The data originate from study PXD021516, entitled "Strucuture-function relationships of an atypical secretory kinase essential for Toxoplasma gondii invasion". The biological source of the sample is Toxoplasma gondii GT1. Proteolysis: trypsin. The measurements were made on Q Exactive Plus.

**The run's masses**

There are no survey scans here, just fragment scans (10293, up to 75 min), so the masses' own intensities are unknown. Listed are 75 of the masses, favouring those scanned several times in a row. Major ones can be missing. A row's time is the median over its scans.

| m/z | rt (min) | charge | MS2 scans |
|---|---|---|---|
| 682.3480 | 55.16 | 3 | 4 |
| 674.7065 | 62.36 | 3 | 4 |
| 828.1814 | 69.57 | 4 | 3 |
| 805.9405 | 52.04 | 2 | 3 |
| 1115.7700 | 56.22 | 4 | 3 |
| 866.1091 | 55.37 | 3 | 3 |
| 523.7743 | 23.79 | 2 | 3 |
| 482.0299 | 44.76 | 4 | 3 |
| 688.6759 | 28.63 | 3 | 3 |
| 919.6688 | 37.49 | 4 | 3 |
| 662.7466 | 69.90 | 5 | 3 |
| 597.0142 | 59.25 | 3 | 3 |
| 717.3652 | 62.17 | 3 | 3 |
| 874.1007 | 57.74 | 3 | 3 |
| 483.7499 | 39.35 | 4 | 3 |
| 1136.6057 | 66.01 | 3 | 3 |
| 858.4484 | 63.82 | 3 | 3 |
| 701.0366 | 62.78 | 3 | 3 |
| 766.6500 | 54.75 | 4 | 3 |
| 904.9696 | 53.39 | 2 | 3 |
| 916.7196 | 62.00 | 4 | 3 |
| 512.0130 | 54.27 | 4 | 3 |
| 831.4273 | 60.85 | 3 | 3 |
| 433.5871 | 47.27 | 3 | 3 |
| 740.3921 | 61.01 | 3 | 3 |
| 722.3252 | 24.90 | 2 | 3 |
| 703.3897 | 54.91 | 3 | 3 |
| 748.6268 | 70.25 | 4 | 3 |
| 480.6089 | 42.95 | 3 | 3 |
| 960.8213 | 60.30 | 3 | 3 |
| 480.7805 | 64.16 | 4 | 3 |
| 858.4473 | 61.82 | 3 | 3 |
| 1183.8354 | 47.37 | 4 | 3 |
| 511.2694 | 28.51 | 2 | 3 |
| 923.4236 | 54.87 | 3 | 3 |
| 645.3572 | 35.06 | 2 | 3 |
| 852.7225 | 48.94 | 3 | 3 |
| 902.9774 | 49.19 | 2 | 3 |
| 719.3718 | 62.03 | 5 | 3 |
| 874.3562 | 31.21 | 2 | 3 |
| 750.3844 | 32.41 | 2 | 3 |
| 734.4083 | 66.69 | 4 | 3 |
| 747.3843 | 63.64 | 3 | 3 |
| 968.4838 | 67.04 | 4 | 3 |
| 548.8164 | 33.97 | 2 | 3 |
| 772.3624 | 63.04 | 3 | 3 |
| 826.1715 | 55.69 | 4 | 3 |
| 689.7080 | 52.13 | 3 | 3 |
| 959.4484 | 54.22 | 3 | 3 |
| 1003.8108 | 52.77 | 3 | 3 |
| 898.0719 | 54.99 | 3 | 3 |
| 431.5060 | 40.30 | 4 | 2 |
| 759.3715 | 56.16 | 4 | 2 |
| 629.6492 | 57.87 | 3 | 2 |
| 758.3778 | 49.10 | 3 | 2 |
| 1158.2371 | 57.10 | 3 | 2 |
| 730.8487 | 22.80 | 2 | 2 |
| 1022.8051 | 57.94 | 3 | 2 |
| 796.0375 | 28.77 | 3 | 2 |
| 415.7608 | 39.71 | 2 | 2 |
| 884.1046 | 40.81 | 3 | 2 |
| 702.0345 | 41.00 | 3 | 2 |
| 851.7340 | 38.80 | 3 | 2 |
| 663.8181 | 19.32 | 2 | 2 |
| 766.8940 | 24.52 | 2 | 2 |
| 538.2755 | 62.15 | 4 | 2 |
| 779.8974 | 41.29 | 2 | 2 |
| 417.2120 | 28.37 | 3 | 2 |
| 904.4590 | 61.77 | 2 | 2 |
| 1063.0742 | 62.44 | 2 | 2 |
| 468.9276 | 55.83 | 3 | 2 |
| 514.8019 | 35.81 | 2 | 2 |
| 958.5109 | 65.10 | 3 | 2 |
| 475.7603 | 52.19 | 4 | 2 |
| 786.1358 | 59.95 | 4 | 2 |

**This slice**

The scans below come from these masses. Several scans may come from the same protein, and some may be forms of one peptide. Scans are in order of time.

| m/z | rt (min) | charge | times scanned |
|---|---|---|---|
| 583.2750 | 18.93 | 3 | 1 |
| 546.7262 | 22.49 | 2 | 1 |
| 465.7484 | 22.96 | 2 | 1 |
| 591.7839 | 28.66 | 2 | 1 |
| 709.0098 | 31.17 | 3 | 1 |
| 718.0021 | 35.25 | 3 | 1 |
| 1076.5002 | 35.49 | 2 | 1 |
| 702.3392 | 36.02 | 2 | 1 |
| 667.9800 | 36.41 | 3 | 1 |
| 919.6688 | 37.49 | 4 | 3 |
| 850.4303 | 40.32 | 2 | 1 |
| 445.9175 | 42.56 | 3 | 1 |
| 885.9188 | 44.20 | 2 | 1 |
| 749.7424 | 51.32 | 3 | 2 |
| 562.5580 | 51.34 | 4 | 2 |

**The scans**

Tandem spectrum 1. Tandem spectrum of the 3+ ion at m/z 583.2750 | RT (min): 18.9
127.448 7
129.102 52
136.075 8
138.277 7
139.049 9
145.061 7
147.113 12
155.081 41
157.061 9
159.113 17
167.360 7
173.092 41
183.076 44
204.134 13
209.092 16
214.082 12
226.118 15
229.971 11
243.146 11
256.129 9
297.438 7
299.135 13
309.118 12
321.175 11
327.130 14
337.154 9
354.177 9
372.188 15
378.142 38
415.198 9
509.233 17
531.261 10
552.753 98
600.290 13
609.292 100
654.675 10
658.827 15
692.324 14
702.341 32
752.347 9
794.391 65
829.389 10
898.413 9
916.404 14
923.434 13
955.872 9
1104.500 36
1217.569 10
Sequence: EAGSSVLSTSHQNESSK
Assignment confidence: 0.99
Ion assignments: y1-H2O = 129.102 | internal GS = 145.061 | y1 = 147.113 | a2 = 173.092 | b2-H2O = 183.076 | y3 = 321.175 | b4-H2O = 327.130 | y7 2+ = 415.198 | y9 2+ = 509.233 | y10 2+ = 552.753 | y11-H2O 2+ = 600.290 | y11 2+ = 609.292 | y12 2+ = 658.827 | y6 = 692.324 | y13 2+ = 702.341 | y7 = 829.389 | y8-H2O = 898.413 | y8 = 916.404 | y10 = 1104.500 | y11 = 1217.569

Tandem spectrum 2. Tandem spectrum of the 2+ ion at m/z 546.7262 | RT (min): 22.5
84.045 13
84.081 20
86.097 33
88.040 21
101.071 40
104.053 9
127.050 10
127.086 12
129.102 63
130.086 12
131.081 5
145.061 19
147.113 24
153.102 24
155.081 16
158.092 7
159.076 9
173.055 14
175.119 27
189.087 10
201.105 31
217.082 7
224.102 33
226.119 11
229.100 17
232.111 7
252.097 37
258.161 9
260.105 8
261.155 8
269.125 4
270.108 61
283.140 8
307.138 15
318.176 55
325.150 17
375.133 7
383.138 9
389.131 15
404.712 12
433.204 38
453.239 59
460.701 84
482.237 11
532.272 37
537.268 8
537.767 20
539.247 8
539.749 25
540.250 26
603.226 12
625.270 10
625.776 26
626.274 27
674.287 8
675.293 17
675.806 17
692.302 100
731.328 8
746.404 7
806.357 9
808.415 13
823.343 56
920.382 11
Sequence: DGPMC[+57.0215]VDGNK
Assignment confidence: 0.99
Ion assignments: Imm-K-NH3 = 84.081 | a1 = 88.040 | Imm-M = 104.053 | internal GP-CO = 127.086 | y1-H2O = 129.102 | y1-NH3 = 130.086 | a2 = 145.061 | y1 = 147.113 | internal GP = 155.081 | b2 = 173.055 | internal PM-CO = 201.105 | internal PM = 229.100 | internal C[+57.0215]V-CO = 232.111 | b3-H2O = 252.097 | internal C[+57.0215]V = 260.105 | y2 = 261.155 | b3 = 270.108 | y3 = 318.176 | internal C[+57.0215]VD = 375.133 | b4-H2O = 383.138 | internal PMC[+57.0215] = 389.131 | y4 = 433.204 | y8 2+ = 460.701 | y5 = 532.272 | internal PMC[+57.0215]VD = 603.226 | y6-H2O = 674.287 | y6 = 692.302 | y7 = 823.343

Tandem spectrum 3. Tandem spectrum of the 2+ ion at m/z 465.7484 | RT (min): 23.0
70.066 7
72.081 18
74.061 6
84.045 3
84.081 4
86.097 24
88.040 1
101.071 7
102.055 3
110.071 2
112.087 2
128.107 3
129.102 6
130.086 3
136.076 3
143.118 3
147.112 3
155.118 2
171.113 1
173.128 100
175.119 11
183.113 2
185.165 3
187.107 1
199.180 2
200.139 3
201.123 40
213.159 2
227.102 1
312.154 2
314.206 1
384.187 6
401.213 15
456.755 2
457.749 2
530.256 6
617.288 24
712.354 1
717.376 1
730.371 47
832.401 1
Sequence: TVLSEPER
Assignment confidence: 0.99
Ion assignments: Imm-P = 70.066 | Imm-V = 72.081 | a1 = 74.061 | Imm-E-H2O = 84.045 | Imm-L/I = 86.097 | Imm-E = 102.055 | Imm-R-NH3 = 112.087 | a2 = 173.128 | y1 = 175.119 | b2-H2O = 183.113 | internal VL-CO = 185.165 | b2 = 201.123 | internal VL = 213.159 | internal EP = 227.102 | b3 = 314.206 | y3-NH3 = 384.187 | y3 = 401.213 | y4 = 530.256 | y5 = 617.288 | y6-H2O = 712.354 | y6 = 730.371

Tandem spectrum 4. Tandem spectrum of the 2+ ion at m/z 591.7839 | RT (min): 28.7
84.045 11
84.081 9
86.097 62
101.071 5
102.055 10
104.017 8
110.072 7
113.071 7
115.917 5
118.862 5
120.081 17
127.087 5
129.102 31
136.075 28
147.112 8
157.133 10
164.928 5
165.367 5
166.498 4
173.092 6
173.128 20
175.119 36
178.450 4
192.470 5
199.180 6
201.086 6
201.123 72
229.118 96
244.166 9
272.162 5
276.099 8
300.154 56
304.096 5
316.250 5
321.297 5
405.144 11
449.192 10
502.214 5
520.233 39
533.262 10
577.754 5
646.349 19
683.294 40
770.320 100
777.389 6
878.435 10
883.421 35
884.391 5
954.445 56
Sequence: VEALSYAC[+57.0215]NR
Assignment confidence: 0.99
Ion assignments: Imm-E-H2O = 84.045 | Imm-L/I = 86.097 | Imm-E = 102.055 | Imm-Y = 136.075 | internal EA-CO = 173.092 | y1 = 175.119 | internal EA = 201.086 | a2 = 201.123 | b2 = 229.118 | a3 = 272.162 | b3 = 300.154 | y3 = 449.192 | y4 = 520.233 | y5 = 683.294 | y6 = 770.320 | y8 = 954.445

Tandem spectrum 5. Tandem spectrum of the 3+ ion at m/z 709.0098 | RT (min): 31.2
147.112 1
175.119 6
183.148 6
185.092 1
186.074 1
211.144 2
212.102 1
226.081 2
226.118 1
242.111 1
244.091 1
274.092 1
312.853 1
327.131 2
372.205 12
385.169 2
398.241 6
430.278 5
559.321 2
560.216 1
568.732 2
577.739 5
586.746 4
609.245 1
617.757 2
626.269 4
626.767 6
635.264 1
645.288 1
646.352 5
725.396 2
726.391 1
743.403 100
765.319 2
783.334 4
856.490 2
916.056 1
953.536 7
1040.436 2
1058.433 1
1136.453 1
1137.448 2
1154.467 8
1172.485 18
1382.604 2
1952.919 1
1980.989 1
Sequence: ENTETHASTSNPLPSEALAR
Assignment confidence: 0.99
Ion assignments: y1 = 175.119 | internal PL-CO = 183.148 | internal PS = 185.092 | internal PL = 211.144 | internal NP = 212.102 | b2-H2O = 226.081 | b2 = 244.091 | b3-H2O = 327.131 | y7 2+ = 372.205 | internal PSEA = 385.169 | y4 = 430.278 | y5 = 559.321 | b11-H2O 2+ = 577.739 | b11 2+ = 586.746 | b12-H2O 2+ = 626.269 | b12-NH3 2+ = 626.767 | b12 2+ = 635.264 | y6 = 646.352 | y7-H2O = 725.396 | y7-NH3 = 726.391 | y7 = 743.403 | b7-H2O = 765.319 | b7 = 783.334 | y8 = 856.490 | y9 = 953.536 | b10-H2O = 1040.436 | b10 = 1058.433 | b11-H2O = 1154.467 | b11 = 1172.485 | b13 = 1382.604

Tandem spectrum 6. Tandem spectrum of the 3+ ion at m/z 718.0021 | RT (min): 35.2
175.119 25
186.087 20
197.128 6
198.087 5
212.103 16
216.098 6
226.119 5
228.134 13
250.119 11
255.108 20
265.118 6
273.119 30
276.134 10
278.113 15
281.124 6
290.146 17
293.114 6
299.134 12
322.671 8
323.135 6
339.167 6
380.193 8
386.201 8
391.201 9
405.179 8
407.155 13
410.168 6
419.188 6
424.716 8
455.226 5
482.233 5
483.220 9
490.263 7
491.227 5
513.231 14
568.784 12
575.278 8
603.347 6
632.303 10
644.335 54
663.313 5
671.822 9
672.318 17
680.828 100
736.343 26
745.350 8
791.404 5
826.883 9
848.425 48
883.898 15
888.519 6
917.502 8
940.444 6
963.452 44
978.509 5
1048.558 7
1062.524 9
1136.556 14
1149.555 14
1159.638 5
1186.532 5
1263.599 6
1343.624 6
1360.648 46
Sequence: GSQLNYEPNSVDGFPKEDR
Assignment confidence: 0.99
Ion assignments: y1 = 175.119 | internal SQ-H2O = 198.087 | internal PN = 212.103 | internal SQ = 216.098 | internal LN = 228.134 | internal NY-CO = 250.119 | b3-H2O = 255.108 | internal YE-CO = 265.118 | b3 = 273.119 | internal NY = 278.113 | internal PNS-H2O = 281.124 | y2 = 290.146 | internal YE = 293.114 | internal PNS = 299.134 | y5 2+ = 322.671 | b4 = 386.201 | internal NYE = 407.155 | y3 = 419.188 | y7 2+ = 424.716 | y8 2+ = 482.233 | b5-NH3 = 483.220 | internal PNSVD = 513.231 | y10 2+ = 575.278 | y11 2+ = 632.303 | y5 = 644.335 | b6 = 663.313 | y12-H2O 2+ = 671.822 | y12-NH3 2+ = 672.318 | y12 2+ = 680.828 | y13-H2O 2+ = 736.343 | y13 2+ = 745.350 | y6 = 791.404 | y14 2+ = 826.883 | y7 = 848.425 | y15 2+ = 883.898 | y16 2+ = 940.444 | y8 = 963.452 | y9 = 1062.524 | y10 = 1149.555 | y11 = 1263.599 | y12-NH3 = 1343.624 | y12 = 1360.648

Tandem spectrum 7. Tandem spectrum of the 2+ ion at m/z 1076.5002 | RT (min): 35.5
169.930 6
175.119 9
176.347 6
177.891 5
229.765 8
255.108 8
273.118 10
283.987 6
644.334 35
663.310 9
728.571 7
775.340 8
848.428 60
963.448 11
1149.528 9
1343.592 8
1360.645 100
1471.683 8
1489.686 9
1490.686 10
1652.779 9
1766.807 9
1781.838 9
The same neutral mass as scan 6, in a different charge state and at about the same time. The peaks in common include scan 6's b3, b6, y1, y5, y7, y8 and y12.
Sequence: GSQLNYEPNSVDGFPKEDR
Assignment confidence: 0.99
Ion assignments: y1 = 175.119 | b3-H2O = 255.108 | b3 = 273.118 | y5 = 644.334 | b6 = 663.310 | y7 = 848.428 | y8 = 963.448 | b13-H2O = 1343.592 | y12 = 1360.645 | y13-H2O = 1471.683 | y13 = 1489.686 | y13 isotope = 1490.686 | y14 = 1652.779 | y15 = 1766.807

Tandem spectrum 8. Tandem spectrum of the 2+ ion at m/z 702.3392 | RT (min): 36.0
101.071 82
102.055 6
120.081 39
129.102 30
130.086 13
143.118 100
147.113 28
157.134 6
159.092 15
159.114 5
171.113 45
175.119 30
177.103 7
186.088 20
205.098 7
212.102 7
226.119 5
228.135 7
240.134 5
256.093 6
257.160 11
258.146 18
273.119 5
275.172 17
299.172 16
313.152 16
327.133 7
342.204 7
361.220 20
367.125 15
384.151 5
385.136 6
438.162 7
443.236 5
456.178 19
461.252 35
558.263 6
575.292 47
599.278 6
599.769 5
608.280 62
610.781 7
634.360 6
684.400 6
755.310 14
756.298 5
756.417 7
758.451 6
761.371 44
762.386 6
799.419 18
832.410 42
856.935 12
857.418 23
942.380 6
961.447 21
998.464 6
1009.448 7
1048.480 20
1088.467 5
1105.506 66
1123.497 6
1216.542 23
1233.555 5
Sequence: AVQGSEAWNWQK
Assignment confidence: 0.99
Ion assignments: Imm-Q = 101.071 | Imm-E = 102.055 | y1-H2O = 129.102 | y1-NH3 = 130.086 | a2 = 143.118 | y1 = 147.113 | Imm-W = 159.092 | b2 = 171.113 | internal QG = 186.088 | internal VQ = 228.135 | y2-H2O = 257.160 | y2-NH3 = 258.146 | internal QGS = 273.119 | y2 = 275.172 | b3 = 299.172 | y3 = 461.252 | y4-NH3 = 558.263 | y4 = 575.292 | y10-H2O 2+ = 608.280 | y5 = 761.371 | y6 = 832.410 | y7 = 961.447 | y8 = 1048.480 | y9-NH3 = 1088.467 | y9 = 1105.506 | y10-NH3 = 1216.542 | y10 = 1233.555

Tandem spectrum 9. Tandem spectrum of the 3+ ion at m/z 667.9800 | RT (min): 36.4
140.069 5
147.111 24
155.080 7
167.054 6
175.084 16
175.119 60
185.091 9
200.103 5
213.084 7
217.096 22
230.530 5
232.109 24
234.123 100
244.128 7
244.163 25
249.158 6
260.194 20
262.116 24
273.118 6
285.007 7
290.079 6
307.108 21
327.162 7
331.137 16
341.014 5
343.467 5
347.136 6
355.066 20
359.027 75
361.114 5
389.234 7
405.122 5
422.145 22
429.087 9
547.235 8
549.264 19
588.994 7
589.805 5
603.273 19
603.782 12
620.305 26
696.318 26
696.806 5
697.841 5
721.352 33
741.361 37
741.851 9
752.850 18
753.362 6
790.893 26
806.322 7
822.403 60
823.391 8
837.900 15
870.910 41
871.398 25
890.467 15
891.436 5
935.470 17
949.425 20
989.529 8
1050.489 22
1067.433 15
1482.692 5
Sequence: NFC[+57.0215]VSTDKDITTAC[+57.0215]ELK
Assignment confidence: 0.99
Ion assignments: y1 = 147.111 | a2 = 234.123 | internal DK = 244.128 | y2 = 260.194 | b2 = 262.116 | internal C[+57.0215]E = 290.079 | internal C[+57.0215]VS = 347.136 | internal AC[+57.0215]E = 361.114 | y3 = 389.234 | b3-NH3 = 405.122 | b3 = 422.145 | y4 = 549.264 | y10 2+ = 589.805 | y5-NH3 = 603.273 | y5 = 620.305 | y12 2+ = 697.841 | y6 = 721.352 | y13 2+ = 741.361 | y14 2+ = 790.893 | b7-H2O = 806.322 | y7 = 822.403 | y15 2+ = 870.910 | y8 = 935.470 | y9 = 1050.489 | b9 = 1067.433

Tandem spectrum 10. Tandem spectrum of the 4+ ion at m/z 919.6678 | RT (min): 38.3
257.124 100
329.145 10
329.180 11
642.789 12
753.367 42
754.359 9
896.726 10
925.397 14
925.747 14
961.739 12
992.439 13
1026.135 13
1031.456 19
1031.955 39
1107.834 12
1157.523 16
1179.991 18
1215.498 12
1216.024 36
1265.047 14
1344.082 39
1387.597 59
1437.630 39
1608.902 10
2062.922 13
Sequence: NAAVSGTTTVSGTVAC[+57.0215]HPQEHPNSDFEQPGNFYR
Assignment confidence: 0.90
Ion assignments: b3 = 257.124 | internal AAVS = 329.180 | y6 = 753.367 | y24 3+ = 925.397 | y8-H2O = 992.439 | y17 2+ = 1031.456 | y17 2+ isotope = 1031.955 | y9 = 1157.523 | y19 2+ = 1179.991 | y20 2+ = 1215.498 | y21 2+ = 1265.047 | y23 2+ = 1344.082 | y24 2+ = 1387.597

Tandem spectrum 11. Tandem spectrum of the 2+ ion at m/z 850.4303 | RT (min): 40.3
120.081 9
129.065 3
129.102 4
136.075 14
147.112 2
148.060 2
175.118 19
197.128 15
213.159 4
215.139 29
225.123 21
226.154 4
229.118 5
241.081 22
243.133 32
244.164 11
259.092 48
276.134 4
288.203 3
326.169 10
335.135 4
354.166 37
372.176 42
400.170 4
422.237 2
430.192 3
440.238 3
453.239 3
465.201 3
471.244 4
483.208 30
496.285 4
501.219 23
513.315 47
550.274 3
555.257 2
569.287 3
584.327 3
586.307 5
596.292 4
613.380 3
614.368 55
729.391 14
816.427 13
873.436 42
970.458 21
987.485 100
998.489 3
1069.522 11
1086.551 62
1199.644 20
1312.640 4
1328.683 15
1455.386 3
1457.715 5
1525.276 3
Sequence: ELEELVNGSDTPQIR
Assignment confidence: 0.99
Ion assignments: y1 = 175.118 | internal LV = 213.159 | a2 = 215.139 | b2-H2O = 225.123 | internal EE-H2O = 241.081 | b2 = 243.133 | internal EE = 259.092 | y2 = 288.203 | b3-H2O = 354.166 | b3 = 372.176 | internal EELV = 471.244 | b4-H2O = 483.208 | y4-NH3 = 496.285 | b4 = 501.219 | y4 = 513.315 | b5-H2O = 596.292 | y5 = 614.368 | y6 = 729.391 | y7 = 816.427 | y8 = 873.436 | y9-NH3 = 970.458 | y9 = 987.485 | y10-NH3 = 1069.522 | y10 = 1086.551 | y11 = 1199.644 | y12 = 1328.683 | y13 = 1457.715

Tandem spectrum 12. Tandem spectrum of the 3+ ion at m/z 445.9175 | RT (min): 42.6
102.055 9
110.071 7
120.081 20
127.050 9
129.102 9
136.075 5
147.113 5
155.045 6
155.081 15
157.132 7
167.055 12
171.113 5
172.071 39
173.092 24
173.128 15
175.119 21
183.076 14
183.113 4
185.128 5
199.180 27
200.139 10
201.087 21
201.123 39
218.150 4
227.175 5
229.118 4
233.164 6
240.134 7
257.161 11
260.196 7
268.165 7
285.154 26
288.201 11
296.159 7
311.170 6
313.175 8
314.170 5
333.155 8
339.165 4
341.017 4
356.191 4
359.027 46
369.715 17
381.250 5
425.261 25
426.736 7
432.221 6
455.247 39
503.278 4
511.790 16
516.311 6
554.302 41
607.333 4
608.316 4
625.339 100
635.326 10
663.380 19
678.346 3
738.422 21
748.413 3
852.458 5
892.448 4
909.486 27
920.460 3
Sequence: EALIGNIAEHLR
Assignment confidence: 0.99
Ion assignments: a1 = 102.055 | Imm-H = 110.071 | internal AL-CO = 157.132 | internal IG = 171.113 | internal GN = 172.071 | a2 = 173.092 | y1 = 175.119 | b2-H2O = 183.076 | internal AL = 185.128 | internal LI-CO = 199.180 | b2 = 201.087 | internal LI = 227.175 | internal IGN = 285.154 | y2 = 288.201 | b3-H2O = 296.159 | y5 2+ = 313.175 | b3 = 314.170 | internal GNIA = 356.191 | y6 2+ = 369.715 | y3 = 425.261 | y7 2+ = 426.736 | y8 2+ = 455.247 | y9-NH3 2+ = 503.278 | y9 2+ = 511.790 | y4 = 554.302 | y5-H2O = 607.333 | y5-NH3 = 608.316 | y5 = 625.339 | y6 = 738.422 | y7 = 852.458 | y8 = 909.486

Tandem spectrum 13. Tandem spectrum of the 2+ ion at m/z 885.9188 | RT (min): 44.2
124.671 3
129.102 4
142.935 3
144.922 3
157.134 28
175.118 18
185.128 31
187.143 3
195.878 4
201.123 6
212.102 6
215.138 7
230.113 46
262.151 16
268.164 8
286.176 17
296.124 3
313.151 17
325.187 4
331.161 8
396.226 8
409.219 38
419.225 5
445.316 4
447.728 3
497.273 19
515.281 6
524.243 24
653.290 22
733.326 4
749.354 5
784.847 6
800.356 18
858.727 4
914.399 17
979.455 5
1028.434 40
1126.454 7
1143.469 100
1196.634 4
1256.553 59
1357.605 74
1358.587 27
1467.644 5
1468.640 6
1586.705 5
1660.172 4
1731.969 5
Sequence: ALTQTIDNNFEDFSR
Assignment confidence: 0.99
Ion assignments: a2 = 157.134 | y1 = 175.118 | b2 = 185.128 | internal LT-CO = 187.143 | internal TQ-H2O = 212.102 | internal LT = 215.138 | internal TQ = 230.113 | y2 = 262.151 | b3-H2O = 268.164 | b3 = 286.176 | internal TQT-H2O = 313.151 | internal TQT = 331.161 | b4-H2O = 396.226 | y3 = 409.219 | b5-H2O = 497.273 | b5 = 515.281 | y4 = 524.243 | y5 = 653.290 | y13-H2O 2+ = 784.847 | y6 = 800.356 | y7 = 914.399 | y8 = 1028.434 | y9 = 1143.469 | y10 = 1256.553 | y11 = 1357.605 | y12-H2O = 1467.644 | y12-NH3 = 1468.640 | y13 = 1586.705

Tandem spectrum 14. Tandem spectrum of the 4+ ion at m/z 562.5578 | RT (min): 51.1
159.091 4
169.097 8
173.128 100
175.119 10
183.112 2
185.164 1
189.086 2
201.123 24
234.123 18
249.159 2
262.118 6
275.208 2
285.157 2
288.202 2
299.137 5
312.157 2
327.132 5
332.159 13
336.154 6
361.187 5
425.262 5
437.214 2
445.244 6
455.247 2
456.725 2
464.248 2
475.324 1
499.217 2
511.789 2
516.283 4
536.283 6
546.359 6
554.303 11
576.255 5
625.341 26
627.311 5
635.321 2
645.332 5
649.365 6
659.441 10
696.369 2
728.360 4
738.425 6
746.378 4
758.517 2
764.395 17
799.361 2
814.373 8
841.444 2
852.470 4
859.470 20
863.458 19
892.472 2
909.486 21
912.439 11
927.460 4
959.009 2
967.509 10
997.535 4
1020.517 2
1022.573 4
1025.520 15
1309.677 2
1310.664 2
Compared with scan 12, the neutral mass is about 911.47 Da heavier. Shared peaks include that scan's y3, y4, y5, y6, y7, y8, y8 2+ and y9 2+.
Sequence: TVLSEPEREALIGNIAEHLR
Assignment confidence: 0.99
Ion assignments: a2 = 173.128 | y1 = 175.119 | b2-H2O = 183.112 | b2 = 201.123 | internal IGN = 285.157 | y2 = 288.202 | y3 = 425.262 | y8 2+ = 455.247 | y9 2+ = 511.789 | y4 = 554.303 | y5 = 625.341 | y17 3+ = 645.332 | internal PEREAL = 696.369 | y6 = 738.425 | y7 = 852.470 | y15 2+ = 859.470 | y8-NH3 = 892.472 | y8 = 909.486 | y17 2+ = 967.509 | y9 = 1022.573

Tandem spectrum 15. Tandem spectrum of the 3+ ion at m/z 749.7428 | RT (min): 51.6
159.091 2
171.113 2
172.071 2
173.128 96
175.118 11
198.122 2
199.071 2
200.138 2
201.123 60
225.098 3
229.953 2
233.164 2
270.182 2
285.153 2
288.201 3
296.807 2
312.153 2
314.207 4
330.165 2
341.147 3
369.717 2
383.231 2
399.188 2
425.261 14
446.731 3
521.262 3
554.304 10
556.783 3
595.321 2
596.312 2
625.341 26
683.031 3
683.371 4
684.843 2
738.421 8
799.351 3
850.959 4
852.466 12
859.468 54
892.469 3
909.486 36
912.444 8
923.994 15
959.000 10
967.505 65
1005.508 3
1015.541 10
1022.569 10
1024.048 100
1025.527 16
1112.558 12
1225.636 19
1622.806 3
Same neutral mass as scan 14, in a different charge state and at about the same time. Shared peaks include scan 14's y4, y5, y6, y7, y8, y9, y15 2+ and y17 2+.
Sequence: TVLSEPEREALIGNIAEHLR
Assignment confidence: 0.99
Ion assignments: internal IG = 171.113 | internal GN = 172.071 | a2 = 173.128 | y1 = 175.118 | b2 = 201.123 | internal IGN = 285.153 | y2 = 288.201 | internal LSE-H2O = 312.153 | b3 = 314.207 | internal LSE = 330.165 | y6 2+ = 369.717 | b4-H2O = 383.231 | y3 = 425.261 | y8-NH3 2+ = 446.731 | b9 2+ = 521.262 | y4 = 554.304 | b10 2+ = 556.783 | y5 = 625.341 | y18 3+ = 683.031 | y18 3+ isotope = 683.371 | y6 = 738.421 | y15-NH3 2+ = 850.959 | y7 = 852.466 | y15 2+ = 859.468 | y8-NH3 = 892.469 | y8 = 909.486 | y16 2+ = 923.994 | y17-NH3 2+ = 959.000 | y17 2+ = 967.505 | y18-NH3 2+ = 1015.541 | y9 = 1022.569 | y18 2+ = 1024.048 | b10 = 1112.558 | b11 = 1225.636

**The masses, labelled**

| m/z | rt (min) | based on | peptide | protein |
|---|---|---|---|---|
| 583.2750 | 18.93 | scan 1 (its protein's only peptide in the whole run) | EAGSSVLSTSHQNESSK | Uncharacterized protein (S7VZ49) (rests on one peptide) |
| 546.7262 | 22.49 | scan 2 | DGPMC[+57.0215]VDGNK | Peroxisomal catalase (Q9XZD5) |
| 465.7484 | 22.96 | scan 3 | TVLSEPER | Peroxisomal catalase (Q9XZD5) |
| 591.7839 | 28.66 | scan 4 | VEALSYAC[+57.0215]NR | Putative myosin heavy chain (S7UJT6) |
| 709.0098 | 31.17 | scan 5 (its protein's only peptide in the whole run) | ENTETHASTSNPLPSEALAR | Putative histone lysine methyltransferase, SET (S7WE18) (rests on one peptide) |
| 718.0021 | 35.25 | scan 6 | GSQLNYEPNSVDGFPKEDR | Peroxisomal catalase (Q9XZD5) |
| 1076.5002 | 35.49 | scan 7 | GSQLNYEPNSVDGFPKEDR | Peroxisomal catalase (Q9XZD5) |
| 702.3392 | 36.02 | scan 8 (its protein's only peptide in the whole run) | AVQGSEAWNWQK | Transmembrane protein (A0A125YXW7) (rests on one peptide) |
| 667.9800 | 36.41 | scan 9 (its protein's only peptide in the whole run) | NFC[+57.0215]VSTDKDITTAC[+57.0215]ELK | SAG-related sequence SRS43 (S7UWE3) (rests on one peptide) |
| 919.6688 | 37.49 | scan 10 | NAAVSGTTTVSGTVAC[+57.0215]HPQEHPNSDFEQPGNFYR | Peroxisomal catalase (Q9XZD5) |
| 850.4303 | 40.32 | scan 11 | ELEELVNGSDTPQIR | Putative myosin heavy chain (S7UJT6) |
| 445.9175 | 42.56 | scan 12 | EALIGNIAEHLR | Peroxisomal catalase (Q9XZD5) |
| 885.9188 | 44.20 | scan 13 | ALTQTIDNNFEDFSR | Putative myosin heavy chain (S7UJT6) |
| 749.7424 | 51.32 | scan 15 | TVLSEPEREALIGNIAEHLR | Peroxisomal catalase (Q9XZD5) |
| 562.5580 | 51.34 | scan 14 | TVLSEPEREALIGNIAEHLR | Peroxisomal catalase (Q9XZD5) |

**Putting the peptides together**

- Scans 2, 3, 6, 7, 10, 12, 14 and 15: 6 peptides of Peroxisomal catalase (Q9XZD5). These scans cover residues 379-461 of its 502 residues.
- Scans 4, 11 and 13: 3 peptides of Putative myosin heavy chain (TGGT1_208370, S7UJT6). These scans cover residues 326-335, 466-480 and 519-533 of its 1124 residues.